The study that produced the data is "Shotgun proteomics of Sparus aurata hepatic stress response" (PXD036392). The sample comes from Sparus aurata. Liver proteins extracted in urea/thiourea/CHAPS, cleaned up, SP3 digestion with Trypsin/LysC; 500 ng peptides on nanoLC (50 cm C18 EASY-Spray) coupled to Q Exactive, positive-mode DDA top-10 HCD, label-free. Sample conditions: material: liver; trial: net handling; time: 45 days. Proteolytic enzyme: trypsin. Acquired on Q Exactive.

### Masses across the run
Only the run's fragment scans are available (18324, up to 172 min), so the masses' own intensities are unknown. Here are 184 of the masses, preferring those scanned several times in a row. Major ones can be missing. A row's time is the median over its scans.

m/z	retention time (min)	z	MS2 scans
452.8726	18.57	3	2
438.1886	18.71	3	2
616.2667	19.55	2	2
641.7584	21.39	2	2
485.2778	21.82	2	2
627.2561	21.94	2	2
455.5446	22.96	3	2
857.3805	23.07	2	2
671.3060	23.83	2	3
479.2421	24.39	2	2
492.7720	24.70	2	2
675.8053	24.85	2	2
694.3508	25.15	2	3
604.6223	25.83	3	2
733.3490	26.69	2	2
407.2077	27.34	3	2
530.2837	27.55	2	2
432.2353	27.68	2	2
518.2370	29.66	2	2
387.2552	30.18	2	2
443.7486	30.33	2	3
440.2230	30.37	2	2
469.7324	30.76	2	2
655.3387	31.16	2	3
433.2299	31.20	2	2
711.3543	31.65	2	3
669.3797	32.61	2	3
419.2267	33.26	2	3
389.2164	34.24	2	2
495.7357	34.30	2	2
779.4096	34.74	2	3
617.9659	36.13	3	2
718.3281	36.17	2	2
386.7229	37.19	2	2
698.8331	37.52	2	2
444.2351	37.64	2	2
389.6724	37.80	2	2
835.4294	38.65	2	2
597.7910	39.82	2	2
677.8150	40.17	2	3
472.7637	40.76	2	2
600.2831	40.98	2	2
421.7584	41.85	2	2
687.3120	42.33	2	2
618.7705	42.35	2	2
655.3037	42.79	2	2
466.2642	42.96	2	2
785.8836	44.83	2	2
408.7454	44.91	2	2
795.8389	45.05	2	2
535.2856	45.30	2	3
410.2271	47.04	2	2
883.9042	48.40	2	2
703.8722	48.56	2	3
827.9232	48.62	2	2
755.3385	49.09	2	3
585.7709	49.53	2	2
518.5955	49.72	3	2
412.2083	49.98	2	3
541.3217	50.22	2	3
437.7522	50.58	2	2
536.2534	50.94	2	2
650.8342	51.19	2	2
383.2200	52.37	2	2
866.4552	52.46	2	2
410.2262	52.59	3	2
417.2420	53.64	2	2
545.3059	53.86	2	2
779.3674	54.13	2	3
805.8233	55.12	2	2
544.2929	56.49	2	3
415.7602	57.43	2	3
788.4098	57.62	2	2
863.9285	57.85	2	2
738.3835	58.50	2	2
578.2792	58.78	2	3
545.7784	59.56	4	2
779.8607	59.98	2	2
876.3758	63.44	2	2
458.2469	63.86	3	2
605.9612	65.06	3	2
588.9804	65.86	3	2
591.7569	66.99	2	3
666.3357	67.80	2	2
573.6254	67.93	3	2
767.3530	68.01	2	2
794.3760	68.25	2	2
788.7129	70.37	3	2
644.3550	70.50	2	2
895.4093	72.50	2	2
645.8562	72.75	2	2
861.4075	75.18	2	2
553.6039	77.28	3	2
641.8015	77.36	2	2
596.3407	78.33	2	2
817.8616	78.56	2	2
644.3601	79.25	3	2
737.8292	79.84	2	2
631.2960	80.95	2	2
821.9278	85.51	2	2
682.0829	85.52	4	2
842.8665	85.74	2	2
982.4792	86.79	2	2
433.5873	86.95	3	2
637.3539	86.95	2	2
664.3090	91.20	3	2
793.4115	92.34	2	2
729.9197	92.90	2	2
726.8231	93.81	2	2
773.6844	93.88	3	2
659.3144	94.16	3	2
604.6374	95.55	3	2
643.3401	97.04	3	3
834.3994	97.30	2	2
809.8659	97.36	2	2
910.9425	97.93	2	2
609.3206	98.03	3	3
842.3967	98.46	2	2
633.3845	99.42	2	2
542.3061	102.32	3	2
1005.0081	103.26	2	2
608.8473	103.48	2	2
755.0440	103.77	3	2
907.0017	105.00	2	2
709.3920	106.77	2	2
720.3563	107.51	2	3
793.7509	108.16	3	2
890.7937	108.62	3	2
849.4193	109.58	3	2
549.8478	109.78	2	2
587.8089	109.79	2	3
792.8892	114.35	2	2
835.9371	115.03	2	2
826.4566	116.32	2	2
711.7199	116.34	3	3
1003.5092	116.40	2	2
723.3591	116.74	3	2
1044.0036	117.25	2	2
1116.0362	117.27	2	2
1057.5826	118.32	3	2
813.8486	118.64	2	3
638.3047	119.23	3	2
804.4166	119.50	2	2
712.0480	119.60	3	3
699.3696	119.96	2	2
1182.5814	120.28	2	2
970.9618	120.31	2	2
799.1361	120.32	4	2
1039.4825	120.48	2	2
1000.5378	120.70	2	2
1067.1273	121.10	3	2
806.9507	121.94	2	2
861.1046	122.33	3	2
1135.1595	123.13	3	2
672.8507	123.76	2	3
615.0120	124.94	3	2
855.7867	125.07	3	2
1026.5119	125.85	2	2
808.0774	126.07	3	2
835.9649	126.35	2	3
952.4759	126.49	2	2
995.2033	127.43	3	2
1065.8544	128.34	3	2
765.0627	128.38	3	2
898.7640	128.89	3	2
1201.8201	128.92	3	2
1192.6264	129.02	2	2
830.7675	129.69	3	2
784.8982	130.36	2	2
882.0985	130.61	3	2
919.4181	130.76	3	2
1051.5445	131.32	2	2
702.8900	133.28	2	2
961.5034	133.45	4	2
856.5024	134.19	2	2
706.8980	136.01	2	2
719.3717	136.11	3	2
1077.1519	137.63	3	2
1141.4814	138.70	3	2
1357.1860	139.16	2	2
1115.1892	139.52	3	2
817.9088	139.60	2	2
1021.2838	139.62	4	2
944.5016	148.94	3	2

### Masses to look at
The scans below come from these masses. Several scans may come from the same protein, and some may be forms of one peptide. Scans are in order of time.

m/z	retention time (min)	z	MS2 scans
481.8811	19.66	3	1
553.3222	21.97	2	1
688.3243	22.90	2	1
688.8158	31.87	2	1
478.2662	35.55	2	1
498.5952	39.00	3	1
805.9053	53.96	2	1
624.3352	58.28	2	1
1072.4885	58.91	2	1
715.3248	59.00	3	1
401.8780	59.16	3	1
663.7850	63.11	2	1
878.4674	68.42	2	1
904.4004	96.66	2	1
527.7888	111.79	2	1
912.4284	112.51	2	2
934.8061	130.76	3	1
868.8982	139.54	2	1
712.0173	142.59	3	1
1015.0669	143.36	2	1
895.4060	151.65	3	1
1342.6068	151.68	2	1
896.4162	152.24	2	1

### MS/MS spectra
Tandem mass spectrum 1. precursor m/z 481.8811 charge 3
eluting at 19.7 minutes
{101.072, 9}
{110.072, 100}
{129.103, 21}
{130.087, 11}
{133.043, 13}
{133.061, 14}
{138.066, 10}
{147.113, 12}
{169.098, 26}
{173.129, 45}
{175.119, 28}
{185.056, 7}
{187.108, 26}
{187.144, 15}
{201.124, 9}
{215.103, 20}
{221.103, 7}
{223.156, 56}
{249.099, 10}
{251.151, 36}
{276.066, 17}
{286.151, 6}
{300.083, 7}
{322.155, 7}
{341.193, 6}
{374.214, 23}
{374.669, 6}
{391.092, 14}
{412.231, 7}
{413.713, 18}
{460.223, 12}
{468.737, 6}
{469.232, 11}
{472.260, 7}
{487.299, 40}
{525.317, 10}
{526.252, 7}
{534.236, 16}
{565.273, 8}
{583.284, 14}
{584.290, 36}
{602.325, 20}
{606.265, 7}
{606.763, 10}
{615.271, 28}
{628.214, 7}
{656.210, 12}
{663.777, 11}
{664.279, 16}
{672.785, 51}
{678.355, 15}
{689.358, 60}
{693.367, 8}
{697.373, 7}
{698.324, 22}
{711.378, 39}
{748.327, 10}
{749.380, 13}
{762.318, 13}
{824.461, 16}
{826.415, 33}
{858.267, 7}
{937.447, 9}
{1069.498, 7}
Fragment matches: imm(H) (110.07) | y6+ (689.36) | y11++ (672.79) | y4+ (487.30) | y7+ (826.42) | y10++ (615.27) | y1+ (175.12) | a2+ (187.11) | y3+ (374.21) | y5+ (602.33) | b2+ (215.10) | y7++ (413.71) | internal DC[Carbamidomethyl] (276.07) | y11-H2O++ 13C (664.28) | internal DC[Carbamidomethyl]D (391.09) | imm(C(cam)) (133.04) | y11-H2O++ (663.78) | y8-NH3++ (469.23) | y10-NH3++ (606.76) | imm(Q) (101.07) | y8-NH3+ (937.45) | y10-H2O++ (606.27) | y9-H2O++ (526.25) | y9+ (1069.50) | y8-H2O++ (468.74) | y2-NH3+ (286.15)
Peptide: VDC[Carbamidomethyl]DQHSDIAQR
Confidence in the match: 0.99
Alternatives: none in contention

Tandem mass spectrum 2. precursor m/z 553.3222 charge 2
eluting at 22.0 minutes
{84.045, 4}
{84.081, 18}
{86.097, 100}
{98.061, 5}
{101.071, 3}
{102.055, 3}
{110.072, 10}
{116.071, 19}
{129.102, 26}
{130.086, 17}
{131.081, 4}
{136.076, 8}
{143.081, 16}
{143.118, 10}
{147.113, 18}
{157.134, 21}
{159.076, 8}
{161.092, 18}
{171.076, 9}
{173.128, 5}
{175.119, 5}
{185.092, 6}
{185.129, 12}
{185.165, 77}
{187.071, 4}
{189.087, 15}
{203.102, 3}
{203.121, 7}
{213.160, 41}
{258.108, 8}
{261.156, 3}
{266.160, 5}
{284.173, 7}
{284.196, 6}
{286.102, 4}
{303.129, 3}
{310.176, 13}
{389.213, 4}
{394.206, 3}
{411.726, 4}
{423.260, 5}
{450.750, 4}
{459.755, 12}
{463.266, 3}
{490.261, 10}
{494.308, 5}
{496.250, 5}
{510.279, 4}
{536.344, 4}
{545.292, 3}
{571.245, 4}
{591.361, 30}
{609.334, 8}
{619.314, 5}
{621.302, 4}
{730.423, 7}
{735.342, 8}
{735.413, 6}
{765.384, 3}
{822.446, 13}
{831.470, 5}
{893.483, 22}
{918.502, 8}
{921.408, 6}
Fragment matches: imm(L/I) (86.10) | a2+ (185.17) | b2+ (213.16) | y5+ (591.36) | y1-H2O+ (129.10) | y9+ (893.48) | y1+ (147.11) | imm(K-NH3) (84.08) | y1-NH3+ (130.09) | y8+ (822.45) | imm(H) (110.07) | internal AS (159.08) | y2+ (284.17) | b3+ (284.20) | internal SP (185.09) | y7+ (735.41) | y4+ (494.31) | y2-H2O+ (266.16) | y8++ (411.73) | internal AS-CO (131.08) | internal ASGS (303.13)
Peptide: LVASGSPPIHK
Confidence in the match: 0.99
Alternatives: none in contention
Probable co-eluting peptide: STSTGHLIYK, 2+, precursor 553.80. Ions: b2+ (189.09) | y2+ (310.18) | y3+ (423.26) | y4+ (536.34) | b6+ (571.25) | y6+ (730.42) | y7+ (831.47) | y8+ (918.50)

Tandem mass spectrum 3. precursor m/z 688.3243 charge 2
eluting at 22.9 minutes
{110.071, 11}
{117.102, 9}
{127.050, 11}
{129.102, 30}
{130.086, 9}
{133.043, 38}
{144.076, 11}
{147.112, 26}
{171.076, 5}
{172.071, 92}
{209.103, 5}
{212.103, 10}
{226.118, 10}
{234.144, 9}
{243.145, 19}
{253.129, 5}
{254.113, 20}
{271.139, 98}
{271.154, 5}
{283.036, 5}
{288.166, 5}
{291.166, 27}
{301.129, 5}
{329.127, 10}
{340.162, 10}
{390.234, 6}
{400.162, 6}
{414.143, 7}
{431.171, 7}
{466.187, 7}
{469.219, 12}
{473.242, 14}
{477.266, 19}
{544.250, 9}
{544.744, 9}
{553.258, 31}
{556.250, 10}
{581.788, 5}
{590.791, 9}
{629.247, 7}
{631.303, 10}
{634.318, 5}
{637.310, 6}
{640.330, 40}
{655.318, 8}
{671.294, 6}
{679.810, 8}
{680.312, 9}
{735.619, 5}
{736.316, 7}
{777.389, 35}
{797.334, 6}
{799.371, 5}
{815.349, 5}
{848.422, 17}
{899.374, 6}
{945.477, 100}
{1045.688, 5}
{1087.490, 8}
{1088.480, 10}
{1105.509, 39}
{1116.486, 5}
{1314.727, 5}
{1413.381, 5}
Fragment matches: y9+ (945.48) | b3+ (271.14) | b2+ (172.07) | y6+ (640.33) | y10+ (1105.51) | imm(C(cam)) (133.04) | y7+ (777.39) | y10++ (553.26) | y1-H2O+ (129.10) | y3+ (291.17) | y1+ (147.11) | b3-NH3+ (254.11) | y5+ (477.27) | a3+ (243.15) | y8+ (848.42) | y9++ (473.24) | internal PAHY (469.22) | imm(H) (110.07) | a2+ (144.08) | internal C[Carbamidomethyl]PA (329.13) | y10-NH3+ (1088.48) | internal PAHYS (556.25) | y12++ (631.30) | y10-NH3++ (544.74) | y1-NH3+ (130.09) | y2+ (234.14) | y10-H2O++ (544.25) | precursor-NH3++ 13C (680.31) | internal PAHYSV (655.32) | precursor-NH3++ (679.81) | y10-H2O+ (1087.49) | internal C[Carbamidomethyl]PAH (466.19) | b4-NH3+ (414.14) | b4+ (431.17) | b7+ (736.32) | y4+ (390.23) | b8+ (899.37) | b3-H2O+ (253.13) | internal HY (301.13) | internal AH (209.10)
Peptide: NGVC[Carbamidomethyl]PAHYSVGSK
Confidence in the match: 0.99
Alternatives: none in contention

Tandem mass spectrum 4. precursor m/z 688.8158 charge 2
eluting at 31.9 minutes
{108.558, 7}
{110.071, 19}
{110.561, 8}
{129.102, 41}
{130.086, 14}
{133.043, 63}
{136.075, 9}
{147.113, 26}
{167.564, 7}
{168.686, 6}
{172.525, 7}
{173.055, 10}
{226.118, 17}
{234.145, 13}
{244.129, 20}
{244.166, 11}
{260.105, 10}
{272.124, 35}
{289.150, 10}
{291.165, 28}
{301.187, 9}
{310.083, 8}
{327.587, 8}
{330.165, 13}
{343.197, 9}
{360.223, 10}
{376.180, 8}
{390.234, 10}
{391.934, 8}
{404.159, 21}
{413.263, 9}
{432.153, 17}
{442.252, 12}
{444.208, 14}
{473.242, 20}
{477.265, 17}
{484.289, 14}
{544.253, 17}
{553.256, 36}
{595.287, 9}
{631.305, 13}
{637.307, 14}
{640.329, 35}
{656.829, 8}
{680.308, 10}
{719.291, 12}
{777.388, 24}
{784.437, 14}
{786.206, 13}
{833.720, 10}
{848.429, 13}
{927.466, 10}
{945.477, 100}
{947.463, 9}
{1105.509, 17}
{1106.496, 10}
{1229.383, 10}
Against scan 3, this peptide measures about 0.98 Da heavier. Recurring here: scan 3's y6+, y7+, y8+, y9+, y9++, y10+, y10++ and y12++. Moved by the same mass: scan 3's b2+ to 173.06, b3+ to 272.12, b4+ to 432.15.
Fragment matches: y9+ (945.48) | imm(C(cam)) (133.04) | y1-H2O+ (129.10) | y10++ (553.26) | y6+ (640.33) | b3+ (272.12) | y3+ (291.17) | y1+ (147.11) | y7+ (777.39) | a4+ (404.16) | y9++ (473.24) | a3+ (244.13) | imm(H) (110.07) | y10+ (1105.51) | b4+ (432.15) | y5+ (477.27) | y10-H2O++ (544.25) | y1-NH3+ (130.09) | y2+ (234.15) | y12++ (631.31) | y8+ (848.43) | b7-H2O+ (719.29) | precursor-NH3++ (680.31) | internal VC[Carbamidomethyl] (260.11) | y9-H2O+ (927.47) | b2+ (173.06) | y4+ (390.23) | imm(Y) (136.08)
Peptide: N[Deamidated]GVC[Carbamidomethyl]PAHYSVGSK
Confidence in the match: 0.99
Alternatives: none in contention

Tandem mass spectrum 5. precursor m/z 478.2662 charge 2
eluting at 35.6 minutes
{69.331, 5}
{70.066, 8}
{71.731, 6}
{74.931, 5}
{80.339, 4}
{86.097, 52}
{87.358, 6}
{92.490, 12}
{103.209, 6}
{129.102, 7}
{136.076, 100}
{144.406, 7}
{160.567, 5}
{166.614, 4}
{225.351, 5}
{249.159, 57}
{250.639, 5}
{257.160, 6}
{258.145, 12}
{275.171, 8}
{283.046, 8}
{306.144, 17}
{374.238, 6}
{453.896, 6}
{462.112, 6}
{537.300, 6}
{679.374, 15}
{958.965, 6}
Fragment matches: imm(Y) (136.08) | a2+ (249.16) | imm(L/I) (86.10) | internal AAY (306.14) | y6+ (679.37) | y2-NH3+ (258.15) | y2+ (275.17) | y1-H2O+ (129.10) | y3+ (374.24) | y4+ (537.30) | y2-H2O+ (257.16)
Peptide: YIAAYVQK
Confidence in the match: 0.99
Alternatives: none in contention

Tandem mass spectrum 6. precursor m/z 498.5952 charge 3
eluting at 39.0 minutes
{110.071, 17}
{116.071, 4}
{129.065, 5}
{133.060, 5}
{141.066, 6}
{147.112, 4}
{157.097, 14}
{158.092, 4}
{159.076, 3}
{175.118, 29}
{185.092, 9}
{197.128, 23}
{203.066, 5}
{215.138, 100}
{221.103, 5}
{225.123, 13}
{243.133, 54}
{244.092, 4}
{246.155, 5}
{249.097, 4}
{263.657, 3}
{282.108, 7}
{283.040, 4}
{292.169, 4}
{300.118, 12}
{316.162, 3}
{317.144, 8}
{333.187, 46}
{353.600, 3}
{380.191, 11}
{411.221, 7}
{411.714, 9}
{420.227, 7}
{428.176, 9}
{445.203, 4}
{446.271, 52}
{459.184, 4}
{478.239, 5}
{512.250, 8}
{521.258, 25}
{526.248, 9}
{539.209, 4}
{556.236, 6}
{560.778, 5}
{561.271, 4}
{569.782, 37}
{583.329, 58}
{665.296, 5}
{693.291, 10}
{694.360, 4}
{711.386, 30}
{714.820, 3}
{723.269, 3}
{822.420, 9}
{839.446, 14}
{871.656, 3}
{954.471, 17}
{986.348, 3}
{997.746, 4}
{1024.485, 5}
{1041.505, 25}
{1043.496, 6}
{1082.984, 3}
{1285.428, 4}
Fragment matches: a2+ (215.14) | y5+ (583.33) | b2+ (243.13) | y4+ (446.27) | y3+ (333.19) | y10++ (569.78) | y6+ (711.39) | y1+ (175.12) | y9++ (521.26) | y9+ (1041.51) | imm(H) (110.07) | y8+ (954.47) | y7+ (839.45) | internal PS-CO (157.10) | b2-H2O+ (225.12) | internal PSD (300.12) | y10+++ (380.19) | internal PSDQQH (693.29) | internal PS (185.09) | internal PSDQ (428.18) | y7-NH3++ (411.71) | y7-NH3+ (822.42) | y9-H2O++ (512.25) | y7++ (420.23) | internal PSD-H2O (282.11) | y7-H2O++ (411.22) | internal SA-H2O (141.07) | internal PSDQQ (556.24) | y2+ (246.16) | y9-NH3+ (1024.49) | y10-H2O++ (560.78) | internal SD (203.07) | y6-NH3+ (694.36) | y5++ (292.17) | y10-NH3++ (561.27) | internal DQ (244.09) | internal SDQQ (459.18) | y1-NH3+ (158.09) | internal SA (159.08) | y3-NH3+ (316.16)
Peptide: ELIPSDQQHLSAR
Confidence in the match: 0.99
Alternatives: none in contention

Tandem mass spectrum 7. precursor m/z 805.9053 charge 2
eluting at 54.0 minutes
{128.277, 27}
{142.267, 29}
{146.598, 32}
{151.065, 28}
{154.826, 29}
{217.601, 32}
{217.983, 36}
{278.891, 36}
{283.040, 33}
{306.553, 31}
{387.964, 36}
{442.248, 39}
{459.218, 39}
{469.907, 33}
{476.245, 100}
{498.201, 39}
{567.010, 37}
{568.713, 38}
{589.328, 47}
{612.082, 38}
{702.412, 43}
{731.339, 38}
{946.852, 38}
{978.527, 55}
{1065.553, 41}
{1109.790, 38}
Fragment matches: y4+ (476.25) | y8+ (978.53) | y5+ (589.33) | y6+ (702.41) | y9+ (1065.55) | y4-NH3+ (459.22)
Peptide: GTTGTQSEFIINNTK
Confidence in the match: 0.90
Alternatives: none in contention

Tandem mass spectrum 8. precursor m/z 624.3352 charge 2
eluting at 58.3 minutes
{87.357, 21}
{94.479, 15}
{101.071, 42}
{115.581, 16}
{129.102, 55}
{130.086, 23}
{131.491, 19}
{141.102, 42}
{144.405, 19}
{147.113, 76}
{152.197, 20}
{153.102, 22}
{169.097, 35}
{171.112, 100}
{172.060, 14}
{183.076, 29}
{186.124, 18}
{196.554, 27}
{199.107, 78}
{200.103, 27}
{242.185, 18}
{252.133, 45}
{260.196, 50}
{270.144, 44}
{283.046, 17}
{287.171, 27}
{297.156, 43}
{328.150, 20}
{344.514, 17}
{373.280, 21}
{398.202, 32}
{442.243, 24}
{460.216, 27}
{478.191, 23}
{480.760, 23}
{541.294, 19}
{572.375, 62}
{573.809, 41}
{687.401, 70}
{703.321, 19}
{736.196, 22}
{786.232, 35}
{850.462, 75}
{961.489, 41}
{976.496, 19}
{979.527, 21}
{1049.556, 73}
Fragment matches: a2+ (171.11) | b2+ (199.11) | y1+ (147.11) | y7+ (850.46) | y9+ (1049.56) | y6+ (687.40) | y5+ (572.38) | y1-H2O+ (129.10) | y2+ (260.20) | b3-H2O+ (252.13) | b3+ (270.14) | internal PAQ (297.16) | internal PA-CO (141.10) | imm(Q) (101.07) | y10++ (573.81) | y8-NH3+ (961.49) | internal PA (169.10) | b4+ (398.20) | internal PAQY (460.22) | internal AQ (200.10) | y8-H2O++ (480.76) | internal AQYD (478.19) | y1-NH3+ (130.09) | y3+ (373.28) | y2-H2O+ (242.19)
Peptide: TPAQYDAQLLK
Confidence in the match: 0.99
Alternatives: none in contention

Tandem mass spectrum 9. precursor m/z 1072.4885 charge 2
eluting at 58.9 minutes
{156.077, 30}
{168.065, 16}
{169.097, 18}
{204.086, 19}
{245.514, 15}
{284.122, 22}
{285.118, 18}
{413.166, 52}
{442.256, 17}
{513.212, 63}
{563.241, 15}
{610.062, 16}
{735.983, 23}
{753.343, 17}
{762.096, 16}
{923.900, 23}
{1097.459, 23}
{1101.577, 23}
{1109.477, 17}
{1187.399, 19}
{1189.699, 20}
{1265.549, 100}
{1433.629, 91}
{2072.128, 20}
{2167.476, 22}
Fragment matches: y12+ (1265.55) | y14+ (1433.63) | y4+ (513.21) | internal PADE (413.17) | y1+ (156.08) | y10+ (1097.46) | internal PAD (284.12) | y2+ (285.12) | internal PA (169.10)
Peptide: VAQPADEPAPAGPVSDEPMEH
Confidence in the match: 0.90
Alternatives: none in contention

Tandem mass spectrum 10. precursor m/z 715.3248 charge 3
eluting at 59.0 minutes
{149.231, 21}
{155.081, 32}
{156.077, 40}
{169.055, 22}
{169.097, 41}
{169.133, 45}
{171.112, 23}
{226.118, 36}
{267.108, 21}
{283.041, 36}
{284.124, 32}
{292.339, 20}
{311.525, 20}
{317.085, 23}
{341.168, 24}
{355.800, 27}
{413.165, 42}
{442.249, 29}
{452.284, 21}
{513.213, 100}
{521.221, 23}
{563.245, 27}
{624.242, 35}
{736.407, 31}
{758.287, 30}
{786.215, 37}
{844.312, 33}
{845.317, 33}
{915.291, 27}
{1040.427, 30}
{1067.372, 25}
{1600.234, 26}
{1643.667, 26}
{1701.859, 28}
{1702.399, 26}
Fragment matches: y4+ (513.21) | internal PADE (413.17) | y1+ (156.08) | internal PAG (226.12) | y5-H2O+ (624.24) | y7+ 13C (845.32) | y7+ (844.31) | internal PAD (284.12) | y9+ (1040.43) | b2+ (171.11) | y2-H2O+ (267.11)
Peptide: VAQPADEPAPAGPVSDEPMEH
Confidence in the match: 0.90
Alternatives: none in contention

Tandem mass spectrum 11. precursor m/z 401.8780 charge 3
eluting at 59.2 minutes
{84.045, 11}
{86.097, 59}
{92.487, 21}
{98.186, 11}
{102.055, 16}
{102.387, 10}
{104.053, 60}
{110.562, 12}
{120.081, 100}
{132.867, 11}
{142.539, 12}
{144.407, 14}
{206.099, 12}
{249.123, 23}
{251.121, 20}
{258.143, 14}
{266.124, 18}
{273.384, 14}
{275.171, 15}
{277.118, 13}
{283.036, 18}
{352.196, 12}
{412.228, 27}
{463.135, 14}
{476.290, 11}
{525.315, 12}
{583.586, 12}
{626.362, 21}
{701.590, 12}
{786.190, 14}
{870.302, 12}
Fragment matches: imm(F) (120.08) | imm(M) (104.05) | imm(L/I) (86.10) | y3+ (412.23) | internal FE-CO (249.12) | y5+ (626.36) | a2+ (251.12) | internal HQ (266.12) | imm(E) (102.06) | y2+ (275.17) | y2-NH3+ (258.14) | internal FE (277.12) | internal TLH (352.20) | y4+ (525.32) | imm(E-H2O) (84.05)
Peptide: MFEGLTLHQK
Confidence in the match: 0.90
Alternatives: none in contention

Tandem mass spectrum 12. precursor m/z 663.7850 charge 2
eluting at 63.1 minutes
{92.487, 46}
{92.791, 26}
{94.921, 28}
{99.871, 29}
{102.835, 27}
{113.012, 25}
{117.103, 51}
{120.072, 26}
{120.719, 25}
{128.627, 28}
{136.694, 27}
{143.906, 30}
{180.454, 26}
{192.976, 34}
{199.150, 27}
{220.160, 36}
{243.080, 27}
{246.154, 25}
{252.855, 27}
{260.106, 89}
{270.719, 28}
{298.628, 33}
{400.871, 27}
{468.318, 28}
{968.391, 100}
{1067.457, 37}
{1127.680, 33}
Fragment matches: y8+ (968.39) | b2+ (260.11) | y9+ (1067.46) | y2+ (246.15)
Peptide: VC[Carbamidomethyl]VSDFEDEAR
Confidence in the match: 0.90
Alternatives: none in contention

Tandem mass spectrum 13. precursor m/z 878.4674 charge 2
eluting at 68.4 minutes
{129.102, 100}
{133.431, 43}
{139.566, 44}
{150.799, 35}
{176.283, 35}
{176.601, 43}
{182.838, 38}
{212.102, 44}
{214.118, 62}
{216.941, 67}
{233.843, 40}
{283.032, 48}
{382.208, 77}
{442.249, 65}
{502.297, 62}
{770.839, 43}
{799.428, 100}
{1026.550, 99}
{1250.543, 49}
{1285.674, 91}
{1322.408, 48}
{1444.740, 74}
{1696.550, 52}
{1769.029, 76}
Fragment matches: -
Peptide: no reliable match

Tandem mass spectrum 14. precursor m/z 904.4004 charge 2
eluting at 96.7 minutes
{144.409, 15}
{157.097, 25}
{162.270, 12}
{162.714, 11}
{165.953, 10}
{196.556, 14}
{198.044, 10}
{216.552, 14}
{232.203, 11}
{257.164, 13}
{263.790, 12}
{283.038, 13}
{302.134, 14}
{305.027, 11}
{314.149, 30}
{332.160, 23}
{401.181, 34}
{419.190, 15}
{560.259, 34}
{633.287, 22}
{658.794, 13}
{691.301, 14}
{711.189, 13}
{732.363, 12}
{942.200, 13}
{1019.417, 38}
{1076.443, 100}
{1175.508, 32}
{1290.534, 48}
Fragment matches: y10+ (1076.44) | y12+ (1290.53) | y9+ (1019.42) | b4-H2O+ (401.18) | y5+ (560.26) | y11+ (1175.51) | b3-H2O+ (314.15) | a2+ (157.10) | b3+ (332.16) | b6+ (633.29) | b4+ (419.19) | y6+ (691.30) | internal SVD (302.13) | b7+ (732.36)
Peptide: SPFSVDVGPAC[Carbamidomethyl]MPGAC[Carbamidomethyl]R
Confidence in the match: 0.99
Alternatives: none in contention

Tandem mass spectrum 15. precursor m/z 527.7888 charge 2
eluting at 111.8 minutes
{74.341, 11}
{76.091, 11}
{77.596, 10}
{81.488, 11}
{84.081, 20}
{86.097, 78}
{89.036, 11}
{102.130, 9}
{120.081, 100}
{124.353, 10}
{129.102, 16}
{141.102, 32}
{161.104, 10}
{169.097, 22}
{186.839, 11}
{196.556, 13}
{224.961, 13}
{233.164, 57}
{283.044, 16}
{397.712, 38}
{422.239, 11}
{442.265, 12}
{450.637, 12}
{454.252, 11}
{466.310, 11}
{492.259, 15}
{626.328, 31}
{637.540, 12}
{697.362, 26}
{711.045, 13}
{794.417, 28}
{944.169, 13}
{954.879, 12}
Fragment matches: imm(F) (120.08) | imm(L/I) (86.10) | a2+ (233.16) | y8++ (397.71) | internal PA-CO (141.10) | y6+ (626.33) | y8+ (794.42) | y7+ (697.36) | internal PA (169.10) | imm(K-NH3) (84.08) | y1-H2O+ (129.10) | y4+ (422.24)
Peptide: LFPAFGFGAK
Confidence in the match: 0.90
Alternatives: none in contention

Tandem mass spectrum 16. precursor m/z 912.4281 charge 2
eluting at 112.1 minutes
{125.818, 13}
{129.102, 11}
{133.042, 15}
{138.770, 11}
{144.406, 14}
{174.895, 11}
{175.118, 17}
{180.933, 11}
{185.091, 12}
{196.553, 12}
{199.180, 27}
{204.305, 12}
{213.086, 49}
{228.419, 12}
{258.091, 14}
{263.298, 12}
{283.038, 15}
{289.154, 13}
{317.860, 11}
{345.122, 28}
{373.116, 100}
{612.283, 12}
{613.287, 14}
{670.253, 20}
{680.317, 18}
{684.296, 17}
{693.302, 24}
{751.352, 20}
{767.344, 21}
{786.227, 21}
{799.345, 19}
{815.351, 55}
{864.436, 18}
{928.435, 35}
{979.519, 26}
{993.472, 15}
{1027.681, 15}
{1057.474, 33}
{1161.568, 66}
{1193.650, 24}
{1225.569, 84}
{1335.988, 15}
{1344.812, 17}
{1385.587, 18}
Fragment matches: internal PDC[Carbamidomethyl] (373.12) | y10+ (1225.57) | y10-CH4SO+ (1161.57) | y6+ (815.35) | y7+ (928.44) | y8+ (1057.47) | a2+ (199.18) | y11++ (693.30) | y13-CH4SO++ (767.34) | internal PDC[Carbamidomethyl]PAE (670.25) | y6-CH4SO+ (751.35) | y13++ (799.35) | y5-CH4SO+ (680.32) | y7-CH4SO+ (864.44) | y11+ (1385.59) | y1+ (175.12) | y11-H2O++ (684.30) | imm(C(cam)) (133.04)
Peptide: LIPDC[Carbamidomethyl]PAELAMM[Oxidation]YQR
Confidence in the match: 0.55
Alternatives: LIPDC[Carbamidomethyl]PAELAM[Oxidation]MYQR, probability 0.40
The fragments leave the site open.

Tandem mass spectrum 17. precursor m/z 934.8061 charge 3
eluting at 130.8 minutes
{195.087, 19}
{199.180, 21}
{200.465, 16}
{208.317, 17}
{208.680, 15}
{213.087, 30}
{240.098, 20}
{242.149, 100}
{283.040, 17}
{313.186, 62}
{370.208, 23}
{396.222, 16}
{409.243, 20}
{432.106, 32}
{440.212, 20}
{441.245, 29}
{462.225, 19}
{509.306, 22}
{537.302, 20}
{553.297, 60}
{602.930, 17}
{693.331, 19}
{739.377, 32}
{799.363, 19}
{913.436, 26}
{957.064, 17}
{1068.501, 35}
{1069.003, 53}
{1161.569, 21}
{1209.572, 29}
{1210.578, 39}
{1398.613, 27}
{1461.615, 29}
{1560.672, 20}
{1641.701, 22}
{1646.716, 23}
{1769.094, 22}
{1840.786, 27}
Fragment matches: b2+ (242.15) | internal QAL (313.19) | y5+ (553.30) | y19++ 13C (1069.00) | y19++ (1068.50) | y6+ (739.38) | b4+ (441.25) | y14+ (1646.72) | b3+ (370.21) | y3+ (409.24) | b5-NH3+ (537.30)
Peptide: LQQALLPVVGHSVC[Carbamidomethyl]SSSNWWGSYVK
Confidence in the match: 0.90
Alternatives: none in contention

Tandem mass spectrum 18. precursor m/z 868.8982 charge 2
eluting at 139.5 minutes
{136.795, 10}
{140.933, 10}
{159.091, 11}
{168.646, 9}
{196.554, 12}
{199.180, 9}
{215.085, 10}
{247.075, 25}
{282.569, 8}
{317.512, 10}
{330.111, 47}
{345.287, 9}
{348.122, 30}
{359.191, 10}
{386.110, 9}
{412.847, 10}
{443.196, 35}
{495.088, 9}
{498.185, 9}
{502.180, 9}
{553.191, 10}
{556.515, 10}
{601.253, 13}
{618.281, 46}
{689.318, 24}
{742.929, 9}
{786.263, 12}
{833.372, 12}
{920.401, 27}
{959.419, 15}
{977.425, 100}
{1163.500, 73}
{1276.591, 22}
Fragment matches: y9+ (977.43) | y10+ (1163.50) | b3-H2O+ (330.11) | y4+ (618.28) | b4-H2O+ (443.20) | b3+ (348.12) | y8+ (920.40) | b2+ (247.08) | y5+ (689.32) | y11+ (1276.59) | y9-H2O+ (959.42) | y4-NH3+ (601.25) | y7+ (833.37) | imm(W) (159.09)
Peptide: DMTLLWGSGSAPC[Carbamidomethyl]WR
Confidence in the match: 0.99
Alternatives: none in contention

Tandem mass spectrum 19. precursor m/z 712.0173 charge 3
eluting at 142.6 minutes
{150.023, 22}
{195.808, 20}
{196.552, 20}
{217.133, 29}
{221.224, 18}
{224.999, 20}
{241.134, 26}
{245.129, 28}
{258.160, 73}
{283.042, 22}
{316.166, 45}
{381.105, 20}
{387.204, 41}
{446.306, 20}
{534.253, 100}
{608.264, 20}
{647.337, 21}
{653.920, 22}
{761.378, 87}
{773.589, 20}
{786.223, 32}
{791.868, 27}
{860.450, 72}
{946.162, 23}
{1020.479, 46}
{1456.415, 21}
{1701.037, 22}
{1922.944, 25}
Fragment matches: y4+ (534.25) | y6+ (761.38) | a2+ (258.16) | y7+ (860.45) | y8+ (1020.48) | internal PFA (316.17) | internal PFAA (387.20) | internal PF-CO (217.13) | internal PF (245.13) | y5+ (647.34)
Peptide: WVPFAAVASANC[Carbamidomethyl]VNIPMMR
Confidence in the match: 0.90
Alternatives: none in contention

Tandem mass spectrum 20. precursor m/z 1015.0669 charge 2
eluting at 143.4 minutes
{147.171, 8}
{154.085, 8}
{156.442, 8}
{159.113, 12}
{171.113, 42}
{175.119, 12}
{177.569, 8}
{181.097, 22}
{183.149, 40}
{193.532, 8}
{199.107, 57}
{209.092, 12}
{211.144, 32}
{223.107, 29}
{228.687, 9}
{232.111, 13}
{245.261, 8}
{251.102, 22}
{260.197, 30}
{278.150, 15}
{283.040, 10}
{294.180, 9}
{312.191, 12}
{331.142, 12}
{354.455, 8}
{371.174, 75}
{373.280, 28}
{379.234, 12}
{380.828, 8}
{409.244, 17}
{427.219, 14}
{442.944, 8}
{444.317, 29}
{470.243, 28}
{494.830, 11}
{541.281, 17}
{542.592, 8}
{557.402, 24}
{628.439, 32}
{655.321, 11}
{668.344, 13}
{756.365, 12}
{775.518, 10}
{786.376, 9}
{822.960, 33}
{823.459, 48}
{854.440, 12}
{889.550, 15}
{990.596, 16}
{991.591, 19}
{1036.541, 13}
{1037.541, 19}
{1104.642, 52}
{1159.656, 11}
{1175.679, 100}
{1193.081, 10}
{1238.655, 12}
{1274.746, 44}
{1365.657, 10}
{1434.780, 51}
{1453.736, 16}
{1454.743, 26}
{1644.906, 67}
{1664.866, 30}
Fragment matches: y11+ (1175.68) | internal PLC[Carbamidomethyl] (371.17) | y15+ (1644.91) | y10+ (1104.64) | y13+ (1434.78) | y15++ 13C (823.46) | y12+ (1274.75) | y15++ (822.96) | y6+ (628.44) | y2+ (260.20) | y4+ (444.32) | y3+ (373.28) | internal PLC[Carbamidomethyl]V (470.24) | y5+ (557.40) | y9+ 13C (991.59) | internal PLC[Carbamidomethyl]VA (541.28) | internal PTPL (409.24) | y9+ (990.60) | y8+ (889.55) | internal PTPLC[Carbamidomethyl]V (668.34) | b8+ (854.44) | a2+ (159.11) | internal C[Carbamidomethyl]VA (331.14) | internal TPL (312.19) | internal PLC[Carbamidomethyl]VAN (655.32) | internal TPL-H2O (294.18)
Peptide: VSPTPLC[Carbamidomethyl]VANTNFALALLK
Confidence in the match: 0.90
Alternatives: none in contention

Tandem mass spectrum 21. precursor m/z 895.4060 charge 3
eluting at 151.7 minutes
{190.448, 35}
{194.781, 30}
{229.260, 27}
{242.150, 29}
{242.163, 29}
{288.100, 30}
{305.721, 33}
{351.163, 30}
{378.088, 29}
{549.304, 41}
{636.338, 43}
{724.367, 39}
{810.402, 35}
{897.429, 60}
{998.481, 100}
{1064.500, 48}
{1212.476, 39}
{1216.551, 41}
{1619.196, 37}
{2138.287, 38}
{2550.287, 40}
Fragment matches: y10+ (998.48) | y9+ (897.43) | b9+ (1064.50) | y6+ (636.34) | y12+ (1216.55) | y5+ (549.30) | y8+ (810.40) | a3+ (351.16)
Peptide: YNTWTDIVAWMSSMTSSSSGLMTK
Confidence in the match: 0.90
Alternatives: none in contention

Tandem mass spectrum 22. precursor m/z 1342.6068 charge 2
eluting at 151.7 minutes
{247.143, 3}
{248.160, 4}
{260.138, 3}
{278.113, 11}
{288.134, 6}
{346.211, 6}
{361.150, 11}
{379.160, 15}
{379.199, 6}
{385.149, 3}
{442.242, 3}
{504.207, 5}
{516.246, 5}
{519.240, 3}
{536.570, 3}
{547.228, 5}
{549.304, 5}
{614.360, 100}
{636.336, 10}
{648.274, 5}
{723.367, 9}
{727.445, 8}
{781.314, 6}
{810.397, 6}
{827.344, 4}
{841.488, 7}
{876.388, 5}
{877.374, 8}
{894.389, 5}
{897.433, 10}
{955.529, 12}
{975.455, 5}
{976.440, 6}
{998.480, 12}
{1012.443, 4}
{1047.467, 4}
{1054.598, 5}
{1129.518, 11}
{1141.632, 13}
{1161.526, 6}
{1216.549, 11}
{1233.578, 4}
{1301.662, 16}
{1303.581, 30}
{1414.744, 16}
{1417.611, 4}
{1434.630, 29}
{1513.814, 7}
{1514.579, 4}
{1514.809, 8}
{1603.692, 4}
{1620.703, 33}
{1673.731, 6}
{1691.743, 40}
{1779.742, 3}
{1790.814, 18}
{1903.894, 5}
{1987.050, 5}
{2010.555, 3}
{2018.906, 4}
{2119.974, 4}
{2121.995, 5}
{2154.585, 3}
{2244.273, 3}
The same neutral mass as scan 21, at another charge and at about the same time. Shared peaks include scan 21's y5+, y6+, y8+, y9+, y10+ and y12+.
Fragment matches: y16+ (1691.74) | y15+ (1620.70) | y13+ (1303.58) | y14+ (1434.63) | y17+ (1790.81) | b3+ (379.16) | y10+ (998.48) | b2+ (278.11) | y11+ (1129.52) | y12+ (1216.55) | b3-H2O+ (361.15) | y6+ (636.34) | y9+ (897.43) | y7+ (723.37) | b7-NH3+ (877.37) | y16-H2O+ (1673.73) | b8-NH3+ (976.44) | y8+ (810.40) | internal TW (288.13) | b6+ (781.31) | y3+ (379.20) | b7+ (894.39) | b5-H2O+ (648.27) | y5+ (549.30) | b7-H2O+ (876.39) | internal TWTD (504.21) | b8-H2O+ (975.46) | b4-H2O+ (547.23) | internal WTDI (516.25) | y18+ (1903.89) | y19+ (2018.91) | y20+ (2119.97) | b9-NH3+ (1047.47) | y15-NH3+ (1603.69) | y2+ (248.16) | y14-NH3+ (1417.61) | internal TW-CO (260.14)
Peptide: YNTWTDIVAWMSSMTSSSSGLMTK
Confidence in the match: 0.99
Alternatives: none in contention

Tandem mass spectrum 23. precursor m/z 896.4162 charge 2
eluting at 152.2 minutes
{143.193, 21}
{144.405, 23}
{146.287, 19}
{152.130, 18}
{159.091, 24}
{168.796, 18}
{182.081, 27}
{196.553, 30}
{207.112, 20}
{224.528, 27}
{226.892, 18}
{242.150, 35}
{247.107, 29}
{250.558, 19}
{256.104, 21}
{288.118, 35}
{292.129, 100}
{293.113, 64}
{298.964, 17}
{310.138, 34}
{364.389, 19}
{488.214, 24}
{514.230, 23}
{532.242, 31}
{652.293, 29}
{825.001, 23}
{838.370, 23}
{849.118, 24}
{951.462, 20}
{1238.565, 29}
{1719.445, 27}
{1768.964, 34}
Fragment matches: y2-H2O+ (292.13) | y2-NH3+ (293.11) | internal ADT (288.12) | y2+ (310.14) | b11+ (1238.57) | b6+ (652.29) | y1+ (182.08) | imm(W) (159.09) | b7+ (838.37) | b8+ (951.46)
Peptide: TSSFTQWIADTMLQY
Confidence in the match: 0.90
Alternatives: none in contention

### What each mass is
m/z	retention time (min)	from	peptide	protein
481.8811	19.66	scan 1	VDC[Carbamidomethyl]DQHSDIAQR	ERP44
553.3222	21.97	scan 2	LVASGSPPIHK	EHHADH
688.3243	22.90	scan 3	NGVC[Carbamidomethyl]PAHYSVGSK	rps19
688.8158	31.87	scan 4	N[Deamidated]GVC[Carbamidomethyl]PAHYSVGSK	rps19
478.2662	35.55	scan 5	YIAAYVQK	CPB1
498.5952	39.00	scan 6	ELIPSDQQHLSAR	CRYL1
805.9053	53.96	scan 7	GTTGTQSEFIINNTK	FLNB
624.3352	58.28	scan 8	TPAQYDAQLLK	ANXA1
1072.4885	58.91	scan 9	VAQPADEPAPAGPVSDEPMEH	PSMA1
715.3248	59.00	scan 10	VAQPADEPAPAGPVSDEPMEH	PSMA1
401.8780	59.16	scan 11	MFEGLTLHQK	Glutathione S-transferase rho (A0A671U158)
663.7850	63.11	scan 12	VC[Carbamidomethyl]VSDFEDEAR	hao1
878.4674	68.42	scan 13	unknown	-
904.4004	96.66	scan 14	SPFSVDVGPAC[Carbamidomethyl]MPGAC[Carbamidomethyl]R	FLNB
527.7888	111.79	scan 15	LFPAFGFGAK	CPNE1
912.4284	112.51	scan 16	LIPDC[Carbamidomethyl]PAELAMM[Oxidation]YQR (site uncertain)	Glutathione S-transferase rho (A0A671U158)
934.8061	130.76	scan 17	LQQALLPVVGHSVC[Carbamidomethyl]SSSNWWGSYVK	Proproteinase E-like (A0A671WL09)
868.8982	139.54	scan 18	DMTLLWGSGSAPC[Carbamidomethyl]WR	Glutathione S-transferase rho (A0A671U177)
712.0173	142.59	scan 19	WVPFAAVASANC[Carbamidomethyl]VNIPMMR	SFXN2
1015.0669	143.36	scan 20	VSPTPLC[Carbamidomethyl]VANTNFALALLK	a variant or close relative of Leukocyte elastase inhibitor (A0A671Z3E8)
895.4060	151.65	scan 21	YNTWTDIVAWMSSMTSSSSGLMTK	CPB1
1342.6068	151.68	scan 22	YNTWTDIVAWMSSMTSSSSGLMTK	CPB1
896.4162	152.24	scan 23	TSSFTQWIADTMLQY	Proproteinase E-like (A0A671WL09)

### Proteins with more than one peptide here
- Scans 5, 21 and 22: 2 peptides of Carboxypeptidase B (CPB1, A0A671XNG6). These scans cover residues 118-141 and 407-414 of its 417 residues.
- Scans 7 and 14: 2 peptides of Filamin B (FLNB, A0A671XU40). These scans cover residues 438-454 and 2398-2412 of its 2605 residues.
- Scans 11 and 16: 2 peptides of Glutathione S-transferase rho (LOC115579343, A0A671U158). These scans cover residues 159-183 of its 296 residues.
- Scans 17 and 23: 2 peptides of Proproteinase E-like (LOC115591486, A0A671WL09). These scans cover residues 172-196 and 253-267 of its 267 residues.